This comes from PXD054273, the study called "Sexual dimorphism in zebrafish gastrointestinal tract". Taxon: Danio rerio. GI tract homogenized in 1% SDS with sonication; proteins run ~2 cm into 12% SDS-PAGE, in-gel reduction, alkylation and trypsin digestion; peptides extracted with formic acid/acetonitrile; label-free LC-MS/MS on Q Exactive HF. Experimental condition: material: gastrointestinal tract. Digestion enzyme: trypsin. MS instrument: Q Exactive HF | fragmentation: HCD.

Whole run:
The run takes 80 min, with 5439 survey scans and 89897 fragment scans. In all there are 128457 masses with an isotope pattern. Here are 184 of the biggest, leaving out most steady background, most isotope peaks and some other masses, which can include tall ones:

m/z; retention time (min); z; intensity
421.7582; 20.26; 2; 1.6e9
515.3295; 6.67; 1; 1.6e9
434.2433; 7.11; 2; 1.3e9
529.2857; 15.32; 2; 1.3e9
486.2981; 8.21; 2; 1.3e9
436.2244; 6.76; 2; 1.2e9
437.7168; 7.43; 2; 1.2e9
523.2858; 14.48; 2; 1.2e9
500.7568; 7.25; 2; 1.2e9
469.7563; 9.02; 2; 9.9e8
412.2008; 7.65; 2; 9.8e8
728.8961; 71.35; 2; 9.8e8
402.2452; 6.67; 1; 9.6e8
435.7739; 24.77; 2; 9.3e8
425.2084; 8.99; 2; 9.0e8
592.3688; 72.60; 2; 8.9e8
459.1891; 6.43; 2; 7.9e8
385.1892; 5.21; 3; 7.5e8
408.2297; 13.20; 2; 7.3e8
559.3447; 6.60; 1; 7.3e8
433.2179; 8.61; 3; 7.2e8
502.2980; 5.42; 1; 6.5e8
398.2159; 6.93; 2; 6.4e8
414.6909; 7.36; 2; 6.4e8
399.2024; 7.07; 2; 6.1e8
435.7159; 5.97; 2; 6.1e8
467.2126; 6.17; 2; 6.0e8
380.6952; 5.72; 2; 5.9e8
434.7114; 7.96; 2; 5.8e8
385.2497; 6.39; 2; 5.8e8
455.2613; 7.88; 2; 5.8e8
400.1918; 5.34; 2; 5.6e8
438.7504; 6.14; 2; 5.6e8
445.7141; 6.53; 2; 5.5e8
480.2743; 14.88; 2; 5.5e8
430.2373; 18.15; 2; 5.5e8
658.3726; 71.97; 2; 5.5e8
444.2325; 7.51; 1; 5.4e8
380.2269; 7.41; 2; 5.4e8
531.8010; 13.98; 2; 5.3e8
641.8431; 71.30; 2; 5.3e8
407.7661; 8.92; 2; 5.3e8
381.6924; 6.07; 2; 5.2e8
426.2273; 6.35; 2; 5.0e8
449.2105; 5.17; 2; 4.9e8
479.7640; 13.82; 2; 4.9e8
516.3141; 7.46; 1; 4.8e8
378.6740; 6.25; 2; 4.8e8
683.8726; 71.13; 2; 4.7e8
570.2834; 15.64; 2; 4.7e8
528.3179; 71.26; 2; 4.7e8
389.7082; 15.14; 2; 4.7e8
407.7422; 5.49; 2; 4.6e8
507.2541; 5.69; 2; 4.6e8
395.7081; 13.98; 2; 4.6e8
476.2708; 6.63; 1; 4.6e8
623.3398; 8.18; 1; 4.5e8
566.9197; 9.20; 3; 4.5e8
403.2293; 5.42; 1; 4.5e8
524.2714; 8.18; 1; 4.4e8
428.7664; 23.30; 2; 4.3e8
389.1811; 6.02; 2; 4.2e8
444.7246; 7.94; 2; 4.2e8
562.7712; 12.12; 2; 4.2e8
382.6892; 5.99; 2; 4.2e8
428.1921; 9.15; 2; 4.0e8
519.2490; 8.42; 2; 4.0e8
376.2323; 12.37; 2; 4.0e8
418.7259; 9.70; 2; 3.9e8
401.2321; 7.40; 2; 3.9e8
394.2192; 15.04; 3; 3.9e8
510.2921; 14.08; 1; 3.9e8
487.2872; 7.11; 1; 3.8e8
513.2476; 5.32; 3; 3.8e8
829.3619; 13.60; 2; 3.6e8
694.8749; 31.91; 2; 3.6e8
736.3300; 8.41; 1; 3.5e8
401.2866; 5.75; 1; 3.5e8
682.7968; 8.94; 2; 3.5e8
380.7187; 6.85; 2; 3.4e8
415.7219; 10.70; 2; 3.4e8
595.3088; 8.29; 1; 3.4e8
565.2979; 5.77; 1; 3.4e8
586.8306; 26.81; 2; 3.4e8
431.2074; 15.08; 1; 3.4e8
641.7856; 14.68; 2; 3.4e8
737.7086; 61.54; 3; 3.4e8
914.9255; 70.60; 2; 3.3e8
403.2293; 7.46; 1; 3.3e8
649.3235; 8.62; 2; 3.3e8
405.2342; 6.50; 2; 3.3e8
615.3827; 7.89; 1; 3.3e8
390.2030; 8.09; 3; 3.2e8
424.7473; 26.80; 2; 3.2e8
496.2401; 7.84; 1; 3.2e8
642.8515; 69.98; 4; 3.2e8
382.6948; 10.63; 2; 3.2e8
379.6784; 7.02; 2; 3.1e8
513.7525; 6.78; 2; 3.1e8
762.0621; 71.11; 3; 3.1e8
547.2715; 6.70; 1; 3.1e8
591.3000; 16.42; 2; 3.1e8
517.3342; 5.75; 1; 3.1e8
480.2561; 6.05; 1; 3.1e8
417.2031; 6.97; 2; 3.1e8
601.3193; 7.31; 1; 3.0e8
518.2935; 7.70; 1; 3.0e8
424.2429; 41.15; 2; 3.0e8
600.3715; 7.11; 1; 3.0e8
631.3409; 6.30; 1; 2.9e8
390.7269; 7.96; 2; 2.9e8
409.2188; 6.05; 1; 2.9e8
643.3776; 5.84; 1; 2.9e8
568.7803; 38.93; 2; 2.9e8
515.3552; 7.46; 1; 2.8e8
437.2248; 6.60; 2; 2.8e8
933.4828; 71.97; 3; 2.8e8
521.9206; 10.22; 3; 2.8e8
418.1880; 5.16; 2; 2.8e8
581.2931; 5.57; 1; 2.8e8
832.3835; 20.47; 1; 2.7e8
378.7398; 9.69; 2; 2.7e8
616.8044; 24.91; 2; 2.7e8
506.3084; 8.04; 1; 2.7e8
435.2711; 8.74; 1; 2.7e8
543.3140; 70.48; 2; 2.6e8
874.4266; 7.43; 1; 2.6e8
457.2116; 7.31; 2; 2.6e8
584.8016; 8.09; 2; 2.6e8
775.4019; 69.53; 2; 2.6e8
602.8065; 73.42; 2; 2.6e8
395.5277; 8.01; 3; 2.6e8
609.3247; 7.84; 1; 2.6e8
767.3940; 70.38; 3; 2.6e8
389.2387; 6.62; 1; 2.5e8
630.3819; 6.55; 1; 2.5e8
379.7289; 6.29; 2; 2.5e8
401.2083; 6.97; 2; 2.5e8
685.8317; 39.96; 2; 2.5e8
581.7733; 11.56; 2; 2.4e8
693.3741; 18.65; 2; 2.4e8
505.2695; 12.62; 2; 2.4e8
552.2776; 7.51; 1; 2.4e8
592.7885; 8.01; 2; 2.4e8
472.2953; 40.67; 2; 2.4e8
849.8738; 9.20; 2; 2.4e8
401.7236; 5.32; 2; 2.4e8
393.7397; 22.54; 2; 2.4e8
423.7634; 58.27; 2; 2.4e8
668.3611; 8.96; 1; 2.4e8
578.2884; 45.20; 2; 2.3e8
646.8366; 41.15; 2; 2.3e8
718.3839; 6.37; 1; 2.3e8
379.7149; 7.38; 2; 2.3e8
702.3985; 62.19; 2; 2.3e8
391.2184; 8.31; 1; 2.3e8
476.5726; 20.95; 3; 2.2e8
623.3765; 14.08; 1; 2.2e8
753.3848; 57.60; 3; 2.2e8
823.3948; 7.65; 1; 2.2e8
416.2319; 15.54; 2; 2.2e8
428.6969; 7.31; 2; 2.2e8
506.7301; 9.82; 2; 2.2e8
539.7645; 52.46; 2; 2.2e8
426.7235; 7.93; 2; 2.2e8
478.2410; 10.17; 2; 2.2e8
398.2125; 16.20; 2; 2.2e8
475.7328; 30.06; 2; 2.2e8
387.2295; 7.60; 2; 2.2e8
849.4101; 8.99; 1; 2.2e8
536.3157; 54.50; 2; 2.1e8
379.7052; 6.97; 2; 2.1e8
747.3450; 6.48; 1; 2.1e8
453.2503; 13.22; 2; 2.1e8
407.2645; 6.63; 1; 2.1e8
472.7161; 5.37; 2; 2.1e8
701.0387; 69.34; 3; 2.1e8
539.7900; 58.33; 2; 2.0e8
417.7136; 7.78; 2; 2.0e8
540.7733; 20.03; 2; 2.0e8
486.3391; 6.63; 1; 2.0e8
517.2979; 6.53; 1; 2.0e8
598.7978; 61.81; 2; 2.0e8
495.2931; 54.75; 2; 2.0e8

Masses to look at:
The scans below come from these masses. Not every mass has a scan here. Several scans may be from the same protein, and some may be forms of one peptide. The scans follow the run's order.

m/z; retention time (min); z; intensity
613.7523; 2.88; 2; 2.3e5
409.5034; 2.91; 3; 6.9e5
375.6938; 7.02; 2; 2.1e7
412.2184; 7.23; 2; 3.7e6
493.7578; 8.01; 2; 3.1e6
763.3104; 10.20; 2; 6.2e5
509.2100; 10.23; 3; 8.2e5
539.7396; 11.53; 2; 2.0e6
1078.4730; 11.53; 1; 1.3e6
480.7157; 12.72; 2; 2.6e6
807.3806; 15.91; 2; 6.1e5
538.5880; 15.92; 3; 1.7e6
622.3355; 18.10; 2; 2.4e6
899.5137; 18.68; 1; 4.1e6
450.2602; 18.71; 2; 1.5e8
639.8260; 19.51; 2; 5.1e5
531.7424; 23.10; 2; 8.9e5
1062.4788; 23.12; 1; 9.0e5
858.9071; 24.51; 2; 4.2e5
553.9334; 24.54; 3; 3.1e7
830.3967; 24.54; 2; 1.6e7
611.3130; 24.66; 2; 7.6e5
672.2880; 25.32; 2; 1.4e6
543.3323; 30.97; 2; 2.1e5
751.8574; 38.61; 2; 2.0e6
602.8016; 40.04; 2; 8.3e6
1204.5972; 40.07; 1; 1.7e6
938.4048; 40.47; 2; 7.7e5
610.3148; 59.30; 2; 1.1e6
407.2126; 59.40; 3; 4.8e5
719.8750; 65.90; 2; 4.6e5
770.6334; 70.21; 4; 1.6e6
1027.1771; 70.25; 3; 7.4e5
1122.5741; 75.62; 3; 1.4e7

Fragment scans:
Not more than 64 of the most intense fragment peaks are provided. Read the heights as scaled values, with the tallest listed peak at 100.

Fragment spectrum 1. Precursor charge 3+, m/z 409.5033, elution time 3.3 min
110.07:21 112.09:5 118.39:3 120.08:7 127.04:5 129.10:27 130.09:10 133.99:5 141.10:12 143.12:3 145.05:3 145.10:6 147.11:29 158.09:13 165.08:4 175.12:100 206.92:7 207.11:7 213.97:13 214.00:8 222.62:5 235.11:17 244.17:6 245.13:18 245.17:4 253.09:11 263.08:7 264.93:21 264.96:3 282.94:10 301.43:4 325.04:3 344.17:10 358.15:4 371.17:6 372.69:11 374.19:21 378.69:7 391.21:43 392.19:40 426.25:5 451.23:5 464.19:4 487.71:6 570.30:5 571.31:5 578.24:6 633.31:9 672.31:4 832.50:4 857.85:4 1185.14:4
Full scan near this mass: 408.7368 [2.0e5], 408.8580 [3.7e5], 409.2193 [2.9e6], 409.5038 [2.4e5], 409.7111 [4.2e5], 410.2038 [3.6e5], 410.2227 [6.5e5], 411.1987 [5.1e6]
Fragment annotation:
mz,ion
175.12,y1+
464.19,y3+
578.24,y4+
358.15,y5++
487.71,y8++
253.09,b2+
158.09,y1-NH3+
110.07,H immonium
112.09,R-NH3 immonium
Call: DHTTGHNC[Carbamidomethyl]ER
Certainty: secure, 98%
Protein: Laminin subunit beta-1 (lamb1a, Q8JHV7)

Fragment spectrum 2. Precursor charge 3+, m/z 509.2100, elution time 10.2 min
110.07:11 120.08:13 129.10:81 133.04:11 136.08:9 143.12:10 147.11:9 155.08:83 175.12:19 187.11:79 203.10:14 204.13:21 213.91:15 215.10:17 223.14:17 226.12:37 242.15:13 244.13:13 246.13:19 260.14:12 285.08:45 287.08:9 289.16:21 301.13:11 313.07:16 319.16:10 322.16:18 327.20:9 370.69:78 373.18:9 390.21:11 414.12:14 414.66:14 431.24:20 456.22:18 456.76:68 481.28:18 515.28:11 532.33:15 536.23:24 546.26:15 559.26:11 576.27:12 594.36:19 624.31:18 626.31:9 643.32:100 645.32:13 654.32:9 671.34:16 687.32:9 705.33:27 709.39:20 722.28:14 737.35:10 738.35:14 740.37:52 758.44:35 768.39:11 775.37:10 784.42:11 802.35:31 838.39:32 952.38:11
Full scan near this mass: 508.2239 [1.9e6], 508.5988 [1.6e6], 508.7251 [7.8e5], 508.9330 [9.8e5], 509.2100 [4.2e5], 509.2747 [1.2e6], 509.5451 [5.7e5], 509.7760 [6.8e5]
Fragment annotation:
mz,ion
175.12,y1+
289.16,y2+
536.23,y4+
722.28,y6+
952.38,y8+
133.04,a1+
246.13,a2+
110.07,H immonium
136.08,Y immonium
Call: C[Carbamidomethyl]LYHTEGESC[Carbamidomethyl]NR
Certainty: probable, 90%
Protein: Laminin subunit beta-1 (lamb1a, Q8JHV7)

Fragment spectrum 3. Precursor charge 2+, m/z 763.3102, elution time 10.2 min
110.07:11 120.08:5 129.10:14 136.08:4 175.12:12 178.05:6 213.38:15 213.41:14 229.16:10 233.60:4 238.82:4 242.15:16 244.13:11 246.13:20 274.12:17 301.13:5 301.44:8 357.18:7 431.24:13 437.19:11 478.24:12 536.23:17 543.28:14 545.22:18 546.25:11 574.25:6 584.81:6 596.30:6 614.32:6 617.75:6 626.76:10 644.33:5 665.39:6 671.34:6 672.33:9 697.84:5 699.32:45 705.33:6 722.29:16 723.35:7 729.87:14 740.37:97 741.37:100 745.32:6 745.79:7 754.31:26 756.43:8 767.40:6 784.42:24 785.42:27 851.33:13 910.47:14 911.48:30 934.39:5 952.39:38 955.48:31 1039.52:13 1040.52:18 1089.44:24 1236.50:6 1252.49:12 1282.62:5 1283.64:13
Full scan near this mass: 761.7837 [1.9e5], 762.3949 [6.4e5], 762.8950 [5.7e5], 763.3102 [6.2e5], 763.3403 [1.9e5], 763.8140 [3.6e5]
Same neutral mass as scan 2, at another charge and at about the same time. Shared peaks include that scan's y1+, y4+, y6+ and y8+.
Fragment annotation:
mz,ion
175.12,y1+
536.23,y4+
722.29,y6+
851.33,y7+
952.39,y8+
1089.44,y9+
545.22,y9++
1252.49,y10+
626.76,y10++
274.12,b2+
437.19,b3+
574.25,b4+
617.75,y10-H2O++
246.13,a2+
546.25,a4+
754.31,parent-H2O++
110.07,H immonium
136.08,Y immonium
Call: C[Carbamidomethyl]LYHTEGESC[Carbamidomethyl]NR
Certainty: secure, 99%
Protein: Laminin subunit beta-1 (lamb1a, Q8JHV7)

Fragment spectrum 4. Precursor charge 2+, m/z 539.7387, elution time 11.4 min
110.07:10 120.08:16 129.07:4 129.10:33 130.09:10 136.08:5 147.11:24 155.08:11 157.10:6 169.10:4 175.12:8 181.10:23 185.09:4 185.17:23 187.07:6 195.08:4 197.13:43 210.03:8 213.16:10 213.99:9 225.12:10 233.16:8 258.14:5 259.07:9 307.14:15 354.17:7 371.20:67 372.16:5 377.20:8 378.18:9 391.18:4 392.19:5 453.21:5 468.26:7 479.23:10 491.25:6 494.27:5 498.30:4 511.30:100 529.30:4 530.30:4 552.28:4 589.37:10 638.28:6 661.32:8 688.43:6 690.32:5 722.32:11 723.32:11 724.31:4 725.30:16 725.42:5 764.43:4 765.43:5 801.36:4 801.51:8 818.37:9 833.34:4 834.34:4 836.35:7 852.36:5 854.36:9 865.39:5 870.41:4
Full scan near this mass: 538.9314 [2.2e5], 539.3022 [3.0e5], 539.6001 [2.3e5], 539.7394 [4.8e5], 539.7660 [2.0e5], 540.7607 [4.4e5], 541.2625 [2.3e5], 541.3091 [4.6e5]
Fragment annotation:
mz,ion
147.11,y1+
377.20,y3+
491.25,y4+
638.28,y5+
854.36,y7+
225.12,b2+
129.10,y1-H2O+
130.09,y1-NH3+
258.14,y2-H2O+
661.32,y6-CH4SO+
836.35,y7-H2O+
197.13,a2+
Call: [Gln->pyro-Glu]-QIESM[Oxidation]NTEK
Certainty: secure, 99%
Protein: Regucalcin (rgn, Q6TLF6)

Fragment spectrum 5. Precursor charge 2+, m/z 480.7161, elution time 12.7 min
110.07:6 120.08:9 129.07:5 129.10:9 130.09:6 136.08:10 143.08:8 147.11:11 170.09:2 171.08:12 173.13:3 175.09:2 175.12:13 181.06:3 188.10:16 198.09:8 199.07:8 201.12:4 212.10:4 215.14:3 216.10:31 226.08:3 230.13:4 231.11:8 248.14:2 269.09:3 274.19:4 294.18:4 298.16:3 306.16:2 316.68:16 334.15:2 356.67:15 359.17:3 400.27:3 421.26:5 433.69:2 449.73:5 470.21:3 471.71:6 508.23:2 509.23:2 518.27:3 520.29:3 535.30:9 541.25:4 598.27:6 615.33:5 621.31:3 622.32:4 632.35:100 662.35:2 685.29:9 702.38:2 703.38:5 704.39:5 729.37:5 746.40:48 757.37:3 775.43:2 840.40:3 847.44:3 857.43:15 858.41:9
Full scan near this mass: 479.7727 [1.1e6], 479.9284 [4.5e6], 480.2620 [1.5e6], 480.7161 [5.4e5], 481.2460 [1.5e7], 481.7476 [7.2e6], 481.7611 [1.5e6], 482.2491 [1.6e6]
Fragment annotation:
mz,ion
147.11,y1+
470.21,y3+
541.25,y4+
598.27,y5+
685.29,y6+
129.10,y1-H2O+
130.09,y1-NH3+
334.15,y6-H2O++
248.14,a2+
471.71,parent-H2O++
120.08,F immonium
136.08,Y immonium
Call: QFSGAC[Carbamidomethyl]YK
Certainty: probable, 90%
Protein: Laminin subunit beta-1 (lamb1a, Q8JHV7)
Probable second peptide in the scan: NTNPNFVR (2+), giving y1+ 175.12, b2+ 216.10, y2+ 274.19, y3+ 421.26, y4+ 535.30, y5+ 632.35, y6+ 746.40, y7+ 847.44

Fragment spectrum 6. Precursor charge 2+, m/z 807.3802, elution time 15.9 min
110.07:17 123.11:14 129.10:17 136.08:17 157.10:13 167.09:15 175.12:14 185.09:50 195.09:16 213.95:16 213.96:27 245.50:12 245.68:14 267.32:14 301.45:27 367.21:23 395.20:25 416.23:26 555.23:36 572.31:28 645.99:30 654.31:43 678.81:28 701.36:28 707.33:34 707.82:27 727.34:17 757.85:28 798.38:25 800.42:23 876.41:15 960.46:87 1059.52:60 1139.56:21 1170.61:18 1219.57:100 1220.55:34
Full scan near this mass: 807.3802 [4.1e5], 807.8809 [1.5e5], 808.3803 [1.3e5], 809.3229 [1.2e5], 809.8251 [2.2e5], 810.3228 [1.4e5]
Fragment annotation:
mz,ion
175.12,y1+
416.23,y4+
572.31,y6+
701.36,y7+
800.42,y8+
960.46,y9+
1059.52,y10+
1219.57,y11+
678.81,y12++
707.33,y13++
757.85,y14++
395.20,b4+
555.23,b5+
654.31,b6+
367.21,a4+
798.38,parent-H2O++
129.10,internal GV-CO
157.10,internal GV
167.09,internal GH-CO
195.09,internal GH
110.07,H immonium
Call: VTGHC[Carbamidomethyl]VC[Carbamidomethyl]VEGVSGPR
Certainty: secure, 99%
Protein: Laminin subunit beta-1 (lamb1a, Q8JHV7)

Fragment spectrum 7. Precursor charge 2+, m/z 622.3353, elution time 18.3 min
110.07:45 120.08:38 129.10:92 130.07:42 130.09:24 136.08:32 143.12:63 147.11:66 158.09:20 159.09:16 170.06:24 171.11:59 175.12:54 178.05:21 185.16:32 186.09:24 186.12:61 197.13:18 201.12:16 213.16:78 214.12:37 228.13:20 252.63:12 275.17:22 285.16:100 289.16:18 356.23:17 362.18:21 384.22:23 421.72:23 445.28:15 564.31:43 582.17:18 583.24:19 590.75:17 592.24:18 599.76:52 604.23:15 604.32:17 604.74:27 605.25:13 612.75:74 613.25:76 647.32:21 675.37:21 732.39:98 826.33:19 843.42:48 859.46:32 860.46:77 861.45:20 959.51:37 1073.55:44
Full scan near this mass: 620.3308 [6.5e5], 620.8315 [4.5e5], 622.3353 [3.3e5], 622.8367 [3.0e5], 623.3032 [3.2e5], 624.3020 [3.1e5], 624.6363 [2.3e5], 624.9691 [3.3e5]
Fragment annotation:
mz,ion
147.11,y1+
445.28,y4+
675.37,y6+
732.39,y7+
860.46,y8+
959.51,y9+
1073.55,y10+
171.11,b2+
285.16,b3+
384.22,b4+
129.10,y1-H2O+
130.09,y1-NH3+
843.42,y8-NH3+
421.72,y8-H2O++
143.12,a2+
356.23,a4+
Call: AVNVQGTENAIK
Certainty: secure, 99%
Protein: 3 beta-hydroxysteroid dehydrogenase type 7 isoform X1 (hsd3b7, F1QEV3)

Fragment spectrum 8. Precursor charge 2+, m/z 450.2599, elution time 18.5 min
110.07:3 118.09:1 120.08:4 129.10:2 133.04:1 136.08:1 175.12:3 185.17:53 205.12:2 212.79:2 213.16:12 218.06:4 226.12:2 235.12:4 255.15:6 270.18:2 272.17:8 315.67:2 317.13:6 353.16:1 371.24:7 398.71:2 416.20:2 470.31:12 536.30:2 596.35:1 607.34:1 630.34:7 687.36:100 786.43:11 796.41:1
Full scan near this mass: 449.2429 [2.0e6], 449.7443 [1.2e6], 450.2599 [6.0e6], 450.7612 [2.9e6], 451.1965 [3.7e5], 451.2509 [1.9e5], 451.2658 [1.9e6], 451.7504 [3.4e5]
Fragment annotation:
mz,ion
175.12,y1+
272.17,y2+
371.24,y3+
470.31,y4+
630.34,y5+
315.67,y5++
687.36,y6+
786.43,y7+
213.16,b2+
270.18,b3+
255.15,y2-NH3+
185.17,a2+
218.06,internal GC[Carbamidomethyl]
317.13,internal VGC[Carbamidomethyl]
416.20,internal VGC[Carbamidomethyl]V
133.04,C(cam) immonium
Call: LVGC[Carbamidomethyl]VVPR
Certainty: secure, 99%
Protein: Regucalcin (rgn, Q6TLF6)

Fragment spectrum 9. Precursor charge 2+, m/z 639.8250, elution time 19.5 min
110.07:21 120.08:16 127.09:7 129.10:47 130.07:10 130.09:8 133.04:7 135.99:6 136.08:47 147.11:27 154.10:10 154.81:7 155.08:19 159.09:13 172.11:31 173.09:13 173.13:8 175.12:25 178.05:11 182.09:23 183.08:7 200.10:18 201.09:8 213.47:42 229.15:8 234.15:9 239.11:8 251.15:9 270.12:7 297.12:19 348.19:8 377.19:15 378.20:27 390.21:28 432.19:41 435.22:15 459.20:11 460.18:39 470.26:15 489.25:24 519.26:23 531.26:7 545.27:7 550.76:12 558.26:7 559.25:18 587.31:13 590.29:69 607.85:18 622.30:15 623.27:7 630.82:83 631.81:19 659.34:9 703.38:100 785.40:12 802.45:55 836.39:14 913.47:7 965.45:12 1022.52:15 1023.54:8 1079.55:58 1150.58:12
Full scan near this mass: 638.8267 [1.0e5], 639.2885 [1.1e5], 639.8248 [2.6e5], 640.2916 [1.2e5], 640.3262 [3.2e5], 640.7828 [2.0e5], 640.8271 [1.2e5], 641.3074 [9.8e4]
Fragment annotation:
mz,ion
175.12,y1+
519.26,y4+
590.29,y5+
703.38,y6+
802.45,y7+
1079.55,y10+
1150.58,y11+
200.10,b2+
182.09,b2-H2O+
183.08,b2-NH3+
239.11,b3-H2O+
297.12,b4-NH3+
459.20,b5-H2O+
460.18,b5-NH3+
559.25,b6-NH3+
172.11,a2+
630.82,parent-H2O++
470.26,internal VIAE[Carbamidomethyl]
136.08,Y immonium
Call: QAGGYVIAE[Carbamidomethyl]GTR
Certainty: outside chance, 25%
Alternative assignments: something unlisted, favoured, 75%
Protein: Regucalcin (rgn, Q6TLF6), if the peptide is right

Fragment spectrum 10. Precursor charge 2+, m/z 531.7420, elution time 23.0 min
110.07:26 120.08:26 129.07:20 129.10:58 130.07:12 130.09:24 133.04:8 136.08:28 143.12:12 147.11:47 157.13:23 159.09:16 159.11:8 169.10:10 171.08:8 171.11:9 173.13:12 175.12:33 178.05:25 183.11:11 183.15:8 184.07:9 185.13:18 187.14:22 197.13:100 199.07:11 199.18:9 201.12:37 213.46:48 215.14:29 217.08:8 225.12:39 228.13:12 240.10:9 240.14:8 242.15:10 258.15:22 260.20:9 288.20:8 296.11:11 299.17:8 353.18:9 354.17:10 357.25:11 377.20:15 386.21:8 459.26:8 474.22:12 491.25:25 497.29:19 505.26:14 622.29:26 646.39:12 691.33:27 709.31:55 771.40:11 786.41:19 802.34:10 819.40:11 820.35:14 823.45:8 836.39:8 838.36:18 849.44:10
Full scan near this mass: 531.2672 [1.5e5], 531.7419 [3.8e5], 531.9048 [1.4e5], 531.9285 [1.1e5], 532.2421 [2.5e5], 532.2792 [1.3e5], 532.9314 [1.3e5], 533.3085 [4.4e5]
Against scan 4, this peptide measures about 15.99 Da lighter. The peaks in common include that scan's b2+, y1+, y3+ and y4+. Shifted by that mass: scan 4's y5+ to 622.29, y7+ to 838.36.
Fragment annotation:
mz,ion
147.11,y1+
377.20,y3+
491.25,y4+
622.29,y5+
709.31,y6+
838.36,y7+
225.12,b2+
354.17,b3+
129.10,y1-H2O+
130.09,y1-NH3+
258.15,y2-H2O+
474.22,y4-NH3+
820.35,y7-H2O+
197.13,a2+
Call: [Gln->pyro-Glu]-QIESMNTEK
Certainty: secure, 99%
Protein: Regucalcin (rgn, Q6TLF6)

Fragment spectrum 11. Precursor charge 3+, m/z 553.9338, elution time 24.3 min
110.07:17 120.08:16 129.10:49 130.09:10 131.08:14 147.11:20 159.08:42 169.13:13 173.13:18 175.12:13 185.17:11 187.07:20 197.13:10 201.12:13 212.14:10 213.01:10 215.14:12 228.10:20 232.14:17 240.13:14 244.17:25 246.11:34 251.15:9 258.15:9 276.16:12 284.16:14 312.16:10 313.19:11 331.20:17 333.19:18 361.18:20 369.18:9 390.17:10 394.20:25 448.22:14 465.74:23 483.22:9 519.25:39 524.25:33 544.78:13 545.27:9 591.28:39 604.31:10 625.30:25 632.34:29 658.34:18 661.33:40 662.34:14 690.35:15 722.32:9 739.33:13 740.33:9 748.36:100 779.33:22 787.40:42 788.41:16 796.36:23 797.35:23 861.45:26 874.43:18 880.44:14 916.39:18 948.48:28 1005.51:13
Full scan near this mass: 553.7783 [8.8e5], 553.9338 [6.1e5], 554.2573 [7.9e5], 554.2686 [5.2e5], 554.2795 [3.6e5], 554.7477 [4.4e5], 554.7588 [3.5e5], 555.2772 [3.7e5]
Fragment annotation:
mz,ion
147.11,y1+
276.16,y2+
591.28,y4+
690.35,y5+
787.40,y6+
394.20,y6++
874.43,y7+
258.15,b2+
129.10,y1-H2O+
130.09,y1-NH3+
240.13,b2-H2O+
483.22,b4-H2O+
Call: EKNEVGESPVWEEK
Certainty: secure, 99%
Protein: Regucalcin (rgn, Q6TLF6)

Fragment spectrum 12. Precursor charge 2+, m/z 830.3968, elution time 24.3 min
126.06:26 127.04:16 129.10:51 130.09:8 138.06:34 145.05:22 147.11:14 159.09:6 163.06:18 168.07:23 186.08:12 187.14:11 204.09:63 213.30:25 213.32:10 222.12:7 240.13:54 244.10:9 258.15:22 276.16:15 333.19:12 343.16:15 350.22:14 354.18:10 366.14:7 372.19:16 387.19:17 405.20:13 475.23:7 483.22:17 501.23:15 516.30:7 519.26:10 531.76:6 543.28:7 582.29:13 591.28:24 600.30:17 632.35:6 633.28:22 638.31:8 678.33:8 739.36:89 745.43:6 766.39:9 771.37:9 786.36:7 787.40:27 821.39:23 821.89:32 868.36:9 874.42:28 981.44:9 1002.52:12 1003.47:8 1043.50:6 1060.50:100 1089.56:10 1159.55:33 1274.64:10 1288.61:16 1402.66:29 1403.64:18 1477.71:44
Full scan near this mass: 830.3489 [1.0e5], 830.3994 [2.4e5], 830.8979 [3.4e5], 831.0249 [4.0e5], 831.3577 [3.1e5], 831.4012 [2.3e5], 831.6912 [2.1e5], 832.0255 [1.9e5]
Same neutral mass as scan 11, in a different charge state and at about the same time. The peaks in common include that scan's b2+, y1+, y2+, y4+, y6+ and y7+.
Fragment annotation:
mz,ion
147.11,y1+
276.16,y2+
405.20,y3+
591.28,y4+
787.40,y6+
874.42,y7+
1003.47,y8+
1060.50,y9+
1159.55,y10+
1288.61,y11+
1402.66,y12+
258.15,b2+
372.19,b3+
501.23,b4+
600.30,b5+
786.36,b7+
129.10,y1-H2O+
130.09,y1-NH3+
387.19,y3-H2O+
240.13,b2-H2O+
354.18,b3-H2O+
483.22,b4-H2O+
582.29,b5-H2O+
821.39,parent-H2O++
821.89,parent-NH3++
343.16,internal NEV
159.09,W immonium
Call: EKNEVGESPVWEEK
Certainty: secure, 99%
Protein: Regucalcin (rgn, Q6TLF6)

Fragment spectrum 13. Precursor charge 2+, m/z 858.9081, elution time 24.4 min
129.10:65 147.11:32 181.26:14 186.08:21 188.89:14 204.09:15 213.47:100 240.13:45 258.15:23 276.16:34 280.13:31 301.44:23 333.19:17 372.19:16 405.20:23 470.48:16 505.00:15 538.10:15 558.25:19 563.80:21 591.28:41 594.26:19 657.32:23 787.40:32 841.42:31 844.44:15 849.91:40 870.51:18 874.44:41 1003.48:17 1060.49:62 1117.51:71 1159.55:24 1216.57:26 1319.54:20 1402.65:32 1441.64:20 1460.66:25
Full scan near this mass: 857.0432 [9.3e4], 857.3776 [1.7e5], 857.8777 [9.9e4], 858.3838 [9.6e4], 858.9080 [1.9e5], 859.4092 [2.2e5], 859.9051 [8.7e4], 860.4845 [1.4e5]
Compared with scan 11, this peptide measures about 57.02 Da heavier. Recurring here: that scan's b2+, y1+, y2+, y4+, y6+ and y7+.
Fragment annotation:
mz,ion
147.11,y1+
276.16,y2+
405.20,y3+
591.28,y4+
787.40,y6+
874.44,y7+
1003.48,y8+
1060.49,y9+
1159.55,y10+
258.15,b2+
372.19,b3+
558.25,b4+
657.32,b5+
1441.64,b12+
129.10,y1-H2O+
240.13,b2-H2O+
849.91,parent-H2O++
Call: EKNE[Carbamidomethyl]VGESPVWEEK
Certainty: uncertain, 55%
Alternative assignments: EK[Carbamidomethyl]NEVGESPVWEEK, outside chance, 10%; E[Carbamidomethyl]KNEVGESPVWEEK, outside chance, 5%; something unlisted, outside chance, 30%
Protein: Regucalcin (rgn, Q6TLF6), if the peptide is right

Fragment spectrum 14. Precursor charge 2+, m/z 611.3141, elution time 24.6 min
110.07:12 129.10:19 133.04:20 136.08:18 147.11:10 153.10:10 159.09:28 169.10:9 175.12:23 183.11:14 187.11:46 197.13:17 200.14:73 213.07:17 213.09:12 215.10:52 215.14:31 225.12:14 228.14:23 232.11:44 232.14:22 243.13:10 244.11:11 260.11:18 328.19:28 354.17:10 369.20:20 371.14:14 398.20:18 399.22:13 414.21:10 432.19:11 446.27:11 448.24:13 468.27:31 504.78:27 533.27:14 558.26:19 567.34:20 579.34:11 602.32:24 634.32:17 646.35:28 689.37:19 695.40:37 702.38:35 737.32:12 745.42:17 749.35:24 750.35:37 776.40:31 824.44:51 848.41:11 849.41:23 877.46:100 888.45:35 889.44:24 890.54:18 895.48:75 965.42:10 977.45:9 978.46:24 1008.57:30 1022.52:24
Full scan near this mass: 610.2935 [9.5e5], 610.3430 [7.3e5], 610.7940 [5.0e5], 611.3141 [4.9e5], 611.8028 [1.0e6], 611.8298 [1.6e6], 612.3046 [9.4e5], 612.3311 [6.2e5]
Fragment annotation:
mz,ion
175.12,y1+
533.27,y5+
646.35,y6+
745.42,y7+
1022.52,y10+
689.37,b7+
889.44,b9+
558.26,b6-H2O+
602.32,parent-H2O++
136.08,Y immonium
Call: QAGGYVIAEGTR
Certainty: probable, 90%
Protein: Regucalcin (rgn, Q6TLF6)
Probable second peptide in the scan: ELEVDGDVTSR (2+), giving b2+ 243.13, y6+ 634.32, y7+ 749.35, y8+ 848.41, y9+ 977.45

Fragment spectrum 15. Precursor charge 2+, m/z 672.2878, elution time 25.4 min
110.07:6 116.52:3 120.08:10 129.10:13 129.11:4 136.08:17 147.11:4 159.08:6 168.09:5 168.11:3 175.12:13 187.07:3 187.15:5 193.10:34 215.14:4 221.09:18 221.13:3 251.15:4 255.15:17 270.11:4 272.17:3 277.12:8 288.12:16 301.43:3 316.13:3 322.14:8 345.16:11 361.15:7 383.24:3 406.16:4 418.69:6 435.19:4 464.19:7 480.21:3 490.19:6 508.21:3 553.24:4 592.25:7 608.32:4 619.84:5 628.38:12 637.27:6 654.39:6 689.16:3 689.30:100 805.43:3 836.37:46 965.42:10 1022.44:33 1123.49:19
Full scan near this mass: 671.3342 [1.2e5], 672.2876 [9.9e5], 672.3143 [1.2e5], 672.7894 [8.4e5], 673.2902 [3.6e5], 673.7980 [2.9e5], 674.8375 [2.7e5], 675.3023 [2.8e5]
Fragment annotation:
mz,ion
175.12,y1+
464.19,y3+
592.25,y4+
689.30,y5+
345.16,y5++
836.37,y6+
418.69,y6++
965.42,y7+
1022.44,y8+
1123.49,y9+
221.09,b2+
322.14,b3+
508.21,b5+
553.24,y9-H2O++
361.15,b4-H2O+
490.19,b5-H2O+
637.27,b6-H2O+
193.10,a2+
480.21,a5+
159.08,internal TG
187.07,internal GE
270.11,internal TGE-H2O
277.12,internal EF
288.12,internal TGE
120.08,F immonium
129.11,R immonium
136.08,Y immonium
Call: GYTGEFPQC[Carbamidomethyl]ER
Certainty: secure, 99%
Protein: Laminin subunit beta-1 (lamb1a, Q8JHV7)

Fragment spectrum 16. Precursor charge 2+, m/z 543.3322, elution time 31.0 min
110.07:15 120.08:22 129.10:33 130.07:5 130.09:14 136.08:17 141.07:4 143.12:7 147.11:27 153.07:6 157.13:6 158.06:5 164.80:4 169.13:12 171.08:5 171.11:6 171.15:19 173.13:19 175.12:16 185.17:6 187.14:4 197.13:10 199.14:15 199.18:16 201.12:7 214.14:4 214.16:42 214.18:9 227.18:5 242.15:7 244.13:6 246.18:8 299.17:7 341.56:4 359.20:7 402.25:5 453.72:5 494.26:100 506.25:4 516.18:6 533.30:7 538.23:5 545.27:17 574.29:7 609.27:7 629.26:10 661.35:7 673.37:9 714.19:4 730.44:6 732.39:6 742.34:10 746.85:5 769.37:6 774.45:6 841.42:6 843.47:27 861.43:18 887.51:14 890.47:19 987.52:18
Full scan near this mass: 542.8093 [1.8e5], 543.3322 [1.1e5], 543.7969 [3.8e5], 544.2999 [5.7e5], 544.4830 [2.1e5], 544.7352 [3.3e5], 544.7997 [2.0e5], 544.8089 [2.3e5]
Fragment annotation:
mz,ion
147.11,y1+
533.30,y5+
661.35,y6+
774.45,y7+
887.51,y8+
199.14,b2+
129.10,y1-H2O+
130.09,y1-NH3+
171.15,a2+
Call: VVIIQGDITK
Certainty: probable, 90%
Protein: 3 beta-hydroxysteroid dehydrogenase type 7 isoform X1 (hsd3b7, F1QEV3)

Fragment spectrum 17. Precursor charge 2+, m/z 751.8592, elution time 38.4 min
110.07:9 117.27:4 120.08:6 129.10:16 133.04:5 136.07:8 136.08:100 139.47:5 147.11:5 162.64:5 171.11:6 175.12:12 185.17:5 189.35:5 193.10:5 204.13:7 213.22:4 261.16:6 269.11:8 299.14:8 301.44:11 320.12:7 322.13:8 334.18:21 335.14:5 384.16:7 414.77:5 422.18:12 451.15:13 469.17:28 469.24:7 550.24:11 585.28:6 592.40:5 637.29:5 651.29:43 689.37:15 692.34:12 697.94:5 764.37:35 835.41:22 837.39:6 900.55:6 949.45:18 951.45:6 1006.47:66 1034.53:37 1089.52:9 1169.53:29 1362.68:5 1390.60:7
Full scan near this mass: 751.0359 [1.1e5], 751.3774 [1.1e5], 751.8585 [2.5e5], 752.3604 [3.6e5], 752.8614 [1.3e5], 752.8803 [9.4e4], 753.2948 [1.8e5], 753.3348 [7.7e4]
Fragment annotation:
mz,ion
175.12,y1+
422.18,y3+
550.24,y4+
651.29,y5+
764.37,y6+
835.41,y7+
949.45,y8+
1006.47,y9+
1169.53,y10+
585.28,y10++
171.11,b2+
334.18,b3+
384.16,internal GYY
133.04,C(cam) immonium
136.08,Y immonium
Call: LGYYGNALTQSC[Carbamidomethyl]R
Certainty: secure, 99%
Protein: Laminin subunit beta-1 (lamb1a, Q8JHV7)

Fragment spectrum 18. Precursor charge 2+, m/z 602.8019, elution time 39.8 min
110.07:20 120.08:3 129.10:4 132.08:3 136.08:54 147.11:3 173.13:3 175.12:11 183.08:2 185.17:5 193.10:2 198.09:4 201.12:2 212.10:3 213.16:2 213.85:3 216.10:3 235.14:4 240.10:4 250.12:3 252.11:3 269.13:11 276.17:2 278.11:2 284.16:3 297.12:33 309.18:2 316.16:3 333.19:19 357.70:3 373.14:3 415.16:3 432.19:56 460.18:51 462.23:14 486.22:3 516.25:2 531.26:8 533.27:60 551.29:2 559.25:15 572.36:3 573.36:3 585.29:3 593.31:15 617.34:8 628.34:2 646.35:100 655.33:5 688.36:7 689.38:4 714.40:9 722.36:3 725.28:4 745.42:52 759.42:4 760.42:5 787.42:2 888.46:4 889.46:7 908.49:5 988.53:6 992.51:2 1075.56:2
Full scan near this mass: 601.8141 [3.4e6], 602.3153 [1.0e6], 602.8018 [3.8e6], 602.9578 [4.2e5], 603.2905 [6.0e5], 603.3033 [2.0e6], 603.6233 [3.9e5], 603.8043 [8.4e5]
Against scan 14, the neutral mass is about 17.02 Da lighter. Shared peaks include that scan's y1+, y5+, y6+ and y7+.
Fragment annotation:
mz,ion
175.12,y1+
276.17,y2+
333.19,y3+
462.23,y4+
533.27,y5+
646.35,y6+
745.42,y7+
908.49,y8+
183.08,b2+
240.10,b3+
297.12,b4+
460.18,b5+
559.25,b6+
316.16,y3-NH3+
516.25,y5-NH3+
628.34,y6-H2O+
1075.56,y11-H2O+
212.10,a3+
269.13,a4+
432.19,a5+
531.26,a6+
185.17,internal VI-CO
213.16,internal VI
278.11,internal GGY
136.08,Y immonium
Call: [Gln->pyro-Glu]-QAGGYVIAEGTR
Certainty: secure, 99%
Protein: Regucalcin (rgn, Q6TLF6)

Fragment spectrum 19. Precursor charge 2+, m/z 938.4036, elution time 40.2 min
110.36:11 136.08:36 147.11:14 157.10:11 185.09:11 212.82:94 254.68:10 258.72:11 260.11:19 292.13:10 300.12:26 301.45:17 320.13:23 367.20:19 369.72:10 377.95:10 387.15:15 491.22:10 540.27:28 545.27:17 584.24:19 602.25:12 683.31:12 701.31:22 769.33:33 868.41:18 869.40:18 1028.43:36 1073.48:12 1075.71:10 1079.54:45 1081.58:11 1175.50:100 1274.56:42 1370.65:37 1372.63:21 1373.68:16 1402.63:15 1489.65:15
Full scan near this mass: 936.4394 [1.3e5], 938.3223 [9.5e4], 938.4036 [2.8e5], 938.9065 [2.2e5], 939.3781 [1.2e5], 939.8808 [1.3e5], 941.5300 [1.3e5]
Fragment annotation:
mz,ion
147.11,y1+
367.20,y3+
769.33,y6+
868.41,y7+
1028.43,y8+
1175.50,y9+
1274.56,y10+
1402.63,y11+
1489.65,y12+
185.09,b2+
300.12,b3+
387.15,b4+
602.25,b6+
701.31,b7+
584.24,b6-H2O+
683.31,b7-H2O+
157.10,a2+
260.11,internal C[Carbamidomethyl]V
136.08,Y immonium
Call: SPDSSQVFC[Carbamidomethyl]VC[Carbamidomethyl]NQGYK
Certainty: secure, 99%
Protein: Laminin subunit beta-1 (lamb1a, Q8JHV7)

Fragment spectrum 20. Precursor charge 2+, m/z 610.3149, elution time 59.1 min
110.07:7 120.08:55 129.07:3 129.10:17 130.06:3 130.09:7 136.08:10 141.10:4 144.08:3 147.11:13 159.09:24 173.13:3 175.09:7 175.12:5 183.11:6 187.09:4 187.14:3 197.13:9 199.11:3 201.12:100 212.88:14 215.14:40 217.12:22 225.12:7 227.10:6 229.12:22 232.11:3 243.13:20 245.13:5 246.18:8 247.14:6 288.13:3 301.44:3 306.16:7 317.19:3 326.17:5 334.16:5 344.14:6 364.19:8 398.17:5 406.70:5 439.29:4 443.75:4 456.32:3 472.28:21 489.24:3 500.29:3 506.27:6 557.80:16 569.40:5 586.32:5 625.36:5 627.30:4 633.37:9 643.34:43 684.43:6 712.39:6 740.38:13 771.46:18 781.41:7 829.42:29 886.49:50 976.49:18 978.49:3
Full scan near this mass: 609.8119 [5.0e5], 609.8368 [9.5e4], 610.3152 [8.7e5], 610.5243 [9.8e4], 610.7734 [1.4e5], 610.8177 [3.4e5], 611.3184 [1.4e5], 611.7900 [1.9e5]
Fragment annotation:
mz,ion
147.11,y1+
246.18,y2+
472.28,y4+
586.32,y5+
643.34,y6+
829.42,y7+
976.49,y8+
243.13,b2+
129.10,y1-H2O+
130.09,y1-NH3+
406.70,y7-NH3++
225.12,b2-H2O+
215.14,a2+
326.17,internal PEV
398.17,internal GNPE
120.08,F immonium
159.09,W immonium
Call: ELFWGNPEVK at M+1
Certainty: secure, 99%
Protein: Laminin subunit beta-1 (lamb1a, Q8JHV7)

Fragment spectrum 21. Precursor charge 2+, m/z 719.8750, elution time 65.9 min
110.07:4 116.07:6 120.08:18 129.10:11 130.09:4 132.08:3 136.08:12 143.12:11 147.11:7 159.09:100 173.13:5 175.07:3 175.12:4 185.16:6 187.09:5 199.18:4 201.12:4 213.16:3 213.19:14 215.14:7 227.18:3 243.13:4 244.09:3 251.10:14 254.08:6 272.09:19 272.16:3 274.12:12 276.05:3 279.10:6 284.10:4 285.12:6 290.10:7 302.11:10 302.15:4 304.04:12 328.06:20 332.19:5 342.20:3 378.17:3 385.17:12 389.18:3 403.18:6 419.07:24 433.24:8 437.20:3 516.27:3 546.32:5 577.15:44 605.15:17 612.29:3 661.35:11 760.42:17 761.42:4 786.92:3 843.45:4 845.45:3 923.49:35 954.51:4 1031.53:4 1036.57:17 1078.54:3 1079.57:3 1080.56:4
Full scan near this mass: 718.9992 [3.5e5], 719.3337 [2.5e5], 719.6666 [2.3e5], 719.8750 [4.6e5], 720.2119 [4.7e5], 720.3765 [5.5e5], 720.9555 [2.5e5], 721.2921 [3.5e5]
Fragment annotation:
mz,ion
147.11,y1+
332.19,y3+
433.24,y4+
546.32,y5+
661.35,y6+
760.42,y7+
923.49,y8+
1036.57,y9+
290.10,b3+
403.18,b4+
516.27,b5+
129.10,y1-H2O+
130.09,y1-NH3+
272.09,b3-H2O+
385.17,b4-H2O+
175.07,a2+
272.16,internal ITG
378.17,internal YVD
136.08,Y immonium
Call: DSSLLYVDITGQK
Certainty: secure, 99%
Protein: Regucalcin (rgn, Q6TLF6)

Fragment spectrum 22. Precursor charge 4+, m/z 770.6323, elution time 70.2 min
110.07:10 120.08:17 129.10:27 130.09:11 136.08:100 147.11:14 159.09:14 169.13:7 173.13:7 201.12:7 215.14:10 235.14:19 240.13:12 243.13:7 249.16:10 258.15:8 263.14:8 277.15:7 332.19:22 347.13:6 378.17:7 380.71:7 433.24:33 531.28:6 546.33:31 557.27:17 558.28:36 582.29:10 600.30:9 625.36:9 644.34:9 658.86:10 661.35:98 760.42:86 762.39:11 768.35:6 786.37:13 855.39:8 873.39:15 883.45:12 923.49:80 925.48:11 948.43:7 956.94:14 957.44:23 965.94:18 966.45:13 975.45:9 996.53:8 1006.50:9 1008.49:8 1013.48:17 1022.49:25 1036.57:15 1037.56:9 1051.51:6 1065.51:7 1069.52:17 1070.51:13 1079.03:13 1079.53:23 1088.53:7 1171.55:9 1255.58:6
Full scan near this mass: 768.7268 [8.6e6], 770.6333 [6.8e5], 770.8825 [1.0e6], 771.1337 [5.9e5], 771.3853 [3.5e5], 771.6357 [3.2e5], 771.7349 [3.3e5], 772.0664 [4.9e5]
Relative to scan 12, the neutral mass is about 1419.72 Da heavier. The peaks in common include scan 12's b2+, b5+, b7+ and y1+.
Fragment annotation:
mz,ion
147.11,y1+
332.19,y3+
433.24,y4+
546.33,y5+
661.35,y6+
760.42,y7+
380.71,y7++
923.49,y8+
1036.57,y9+
258.15,b2+
600.30,b5+
786.37,b7+
873.39,b8+
1069.52,b10+
1255.58,b11+
965.94,b17++
1022.49,b18++
1079.03,b19++
129.10,y1-H2O+
130.09,y1-NH3+
240.13,b2-H2O+
582.29,b5-H2O+
768.35,b7-H2O+
855.39,b8-H2O+
1051.51,b10-H2O+
956.94,b17-H2O++
957.44,b17-NH3++
1013.48,b18-H2O++
1070.51,b19-NH3++
173.13,internal SL-CO
201.12,internal SL
215.14,internal IT
235.14,internal YV-CO
249.16,internal LY-CO
263.14,internal YV
277.15,internal LY
378.17,internal YVD
136.08,Y immonium
159.09,W immonium
1079.53,b19++ isotope
Call: EKNEVGESPVWEEKDSSLLYVDITGQK
Certainty: secure, 99%
Protein: Regucalcin (rgn, Q6TLF6)

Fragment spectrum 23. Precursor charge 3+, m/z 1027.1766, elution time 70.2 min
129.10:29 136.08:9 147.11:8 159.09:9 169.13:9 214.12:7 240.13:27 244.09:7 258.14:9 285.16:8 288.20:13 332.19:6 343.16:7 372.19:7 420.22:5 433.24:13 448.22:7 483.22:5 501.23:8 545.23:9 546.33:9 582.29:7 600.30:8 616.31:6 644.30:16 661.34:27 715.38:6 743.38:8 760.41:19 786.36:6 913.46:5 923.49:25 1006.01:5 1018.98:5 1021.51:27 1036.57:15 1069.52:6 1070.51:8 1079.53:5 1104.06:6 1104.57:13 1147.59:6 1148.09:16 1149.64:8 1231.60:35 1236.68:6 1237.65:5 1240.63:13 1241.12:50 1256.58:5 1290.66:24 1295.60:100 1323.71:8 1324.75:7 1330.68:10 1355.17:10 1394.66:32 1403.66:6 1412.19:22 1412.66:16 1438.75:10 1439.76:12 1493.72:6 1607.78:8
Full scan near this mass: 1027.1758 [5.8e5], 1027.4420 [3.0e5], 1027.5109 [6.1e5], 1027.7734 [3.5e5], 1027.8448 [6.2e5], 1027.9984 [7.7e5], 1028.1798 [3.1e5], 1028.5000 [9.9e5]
The same neutral mass as scan 22, in a different charge state and at about the same time. Shared peaks include that scan's y1+, y3+, y4+, y5+, y6+, y7+, y8+ and y9+.
Fragment annotation:
mz,ion
147.11,y1+
332.19,y3+
433.24,y4+
546.33,y5+
661.34,y6+
760.41,y7+
923.49,y8+
1036.57,y9+
1149.64,y10+
1236.68,y11+
1323.71,y12+
1438.75,y13+
1006.01,y17++
1104.06,y19++
1147.59,y20++
1240.63,y22++
258.14,b2+
372.19,b3+
501.23,b4+
600.30,b5+
786.36,b7+
1069.52,b10+
129.10,y1-H2O+
1231.60,y22-H2O++
240.13,b2-H2O+
483.22,b4-H2O+
582.29,b5-H2O+
1070.51,b19-NH3++
1394.66,b25-NH3++
1021.51,parent-NH3+++
244.09,internal NE
343.16,internal NEV
136.08,Y immonium
159.09,W immonium
1104.57,y19++ isotope
1148.09,y20++ isotope
1439.76,y13+ isotope
Call: EKNEVGESPVWEEKDSSLLYVDITGQK
Certainty: secure, 99%
Protein: Regucalcin (rgn, Q6TLF6)
Probable second peptide in the scan: GGVAYNVVPAEM[Oxidation]DVSFDLR (2+), giving b3+ 214.12, b4+ 285.16, y2+ 288.20, b5+ 448.22, y11+ 1295.60, y13+ 1493.72, y14+ 1607.78

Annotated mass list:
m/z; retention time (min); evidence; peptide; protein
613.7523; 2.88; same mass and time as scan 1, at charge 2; DHTTGHNC[Carbamidomethyl]ER; lamb1a
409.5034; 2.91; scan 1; DHTTGHNC[Carbamidomethyl]ER; lamb1a
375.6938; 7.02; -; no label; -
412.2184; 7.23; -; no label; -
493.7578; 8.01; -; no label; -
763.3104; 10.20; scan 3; C[Carbamidomethyl]LYHTEGESC[Carbamidomethyl]NR; lamb1a
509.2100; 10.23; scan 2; C[Carbamidomethyl]LYHTEGESC[Carbamidomethyl]NR; lamb1a
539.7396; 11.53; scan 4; [Gln->pyro-Glu]-QIESM[Oxidation]NTEK; rgn
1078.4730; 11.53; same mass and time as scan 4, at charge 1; [Gln->pyro-Glu]-QIESM[Oxidation]NTEK; rgn
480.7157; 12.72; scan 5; QFSGAC[Carbamidomethyl]YK; lamb1a
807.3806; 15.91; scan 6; VTGHC[Carbamidomethyl]VC[Carbamidomethyl]VEGVSGPR; lamb1a
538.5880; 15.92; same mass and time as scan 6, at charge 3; VTGHC[Carbamidomethyl]VC[Carbamidomethyl]VEGVSGPR; lamb1a
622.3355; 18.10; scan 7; AVNVQGTENAIK; hsd3b7
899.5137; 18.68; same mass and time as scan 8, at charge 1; LVGC[Carbamidomethyl]VVPR; rgn
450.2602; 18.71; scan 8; LVGC[Carbamidomethyl]VVPR; rgn
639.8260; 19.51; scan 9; QAGGYVIAE[Carbamidomethyl]GTR (only a guess); rgn, if the peptide is right
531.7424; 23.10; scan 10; [Gln->pyro-Glu]-QIESMNTEK; rgn
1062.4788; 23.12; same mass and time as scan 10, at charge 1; [Gln->pyro-Glu]-QIESMNTEK; rgn
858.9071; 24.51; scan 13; EKNE[Carbamidomethyl]VGESPVWEEK (uncertain); rgn, if the peptide is right
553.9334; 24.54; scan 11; EKNEVGESPVWEEK; rgn
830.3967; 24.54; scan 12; EKNEVGESPVWEEK; rgn
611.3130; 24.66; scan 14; QAGGYVIAEGTR; rgn
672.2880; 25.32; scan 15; GYTGEFPQC[Carbamidomethyl]ER; lamb1a
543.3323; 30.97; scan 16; VVIIQGDITK; hsd3b7
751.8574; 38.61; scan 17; LGYYGNALTQSC[Carbamidomethyl]R; lamb1a
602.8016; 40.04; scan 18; [Gln->pyro-Glu]-QAGGYVIAEGTR; rgn
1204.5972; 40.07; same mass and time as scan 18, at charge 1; [Gln->pyro-Glu]-QAGGYVIAEGTR; rgn
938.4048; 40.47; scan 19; SPDSSQVFC[Carbamidomethyl]VC[Carbamidomethyl]NQGYK; lamb1a
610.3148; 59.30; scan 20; ELFWGNPEVK at M+1; lamb1a
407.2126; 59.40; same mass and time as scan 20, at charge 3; ELFWGNPEVK at M+1; lamb1a
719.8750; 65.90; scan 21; DSSLLYVDITGQK; rgn
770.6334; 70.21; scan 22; EKNEVGESPVWEEKDSSLLYVDITGQK; rgn
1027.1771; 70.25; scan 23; EKNEVGESPVWEEKDSSLLYVDITGQK; rgn
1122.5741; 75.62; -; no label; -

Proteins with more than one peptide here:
- Scans 1, 2, 3, 5, 6, 15, 17, 19 and 20: 8 peptides of Laminin subunit beta-1 (lamb1a, Q8JHV7). These scans cover residues 884-893, 924-947, 996-1007, 1010-1022, 1116-1125, 1144-1158 and 1165-1175 of its 1785 residues.
- Scans 4, 8, 10, 11, 12, 14, 18, 21, 22 and 23: 6 peptides of Regucalcin (rgn, Q6TLF6). These scans cover residues 12-38 and 48-76 of its 295 residues. Scans 9 and 13 may belong here too.
- Scans 7 and 16: 2 peptides of 3 beta-hydroxysteroid dehydrogenase type 7 isoform X1 (hsd3b7, F1QEV3). These scans cover residues 59-68 and 102-113 of its 368 residues.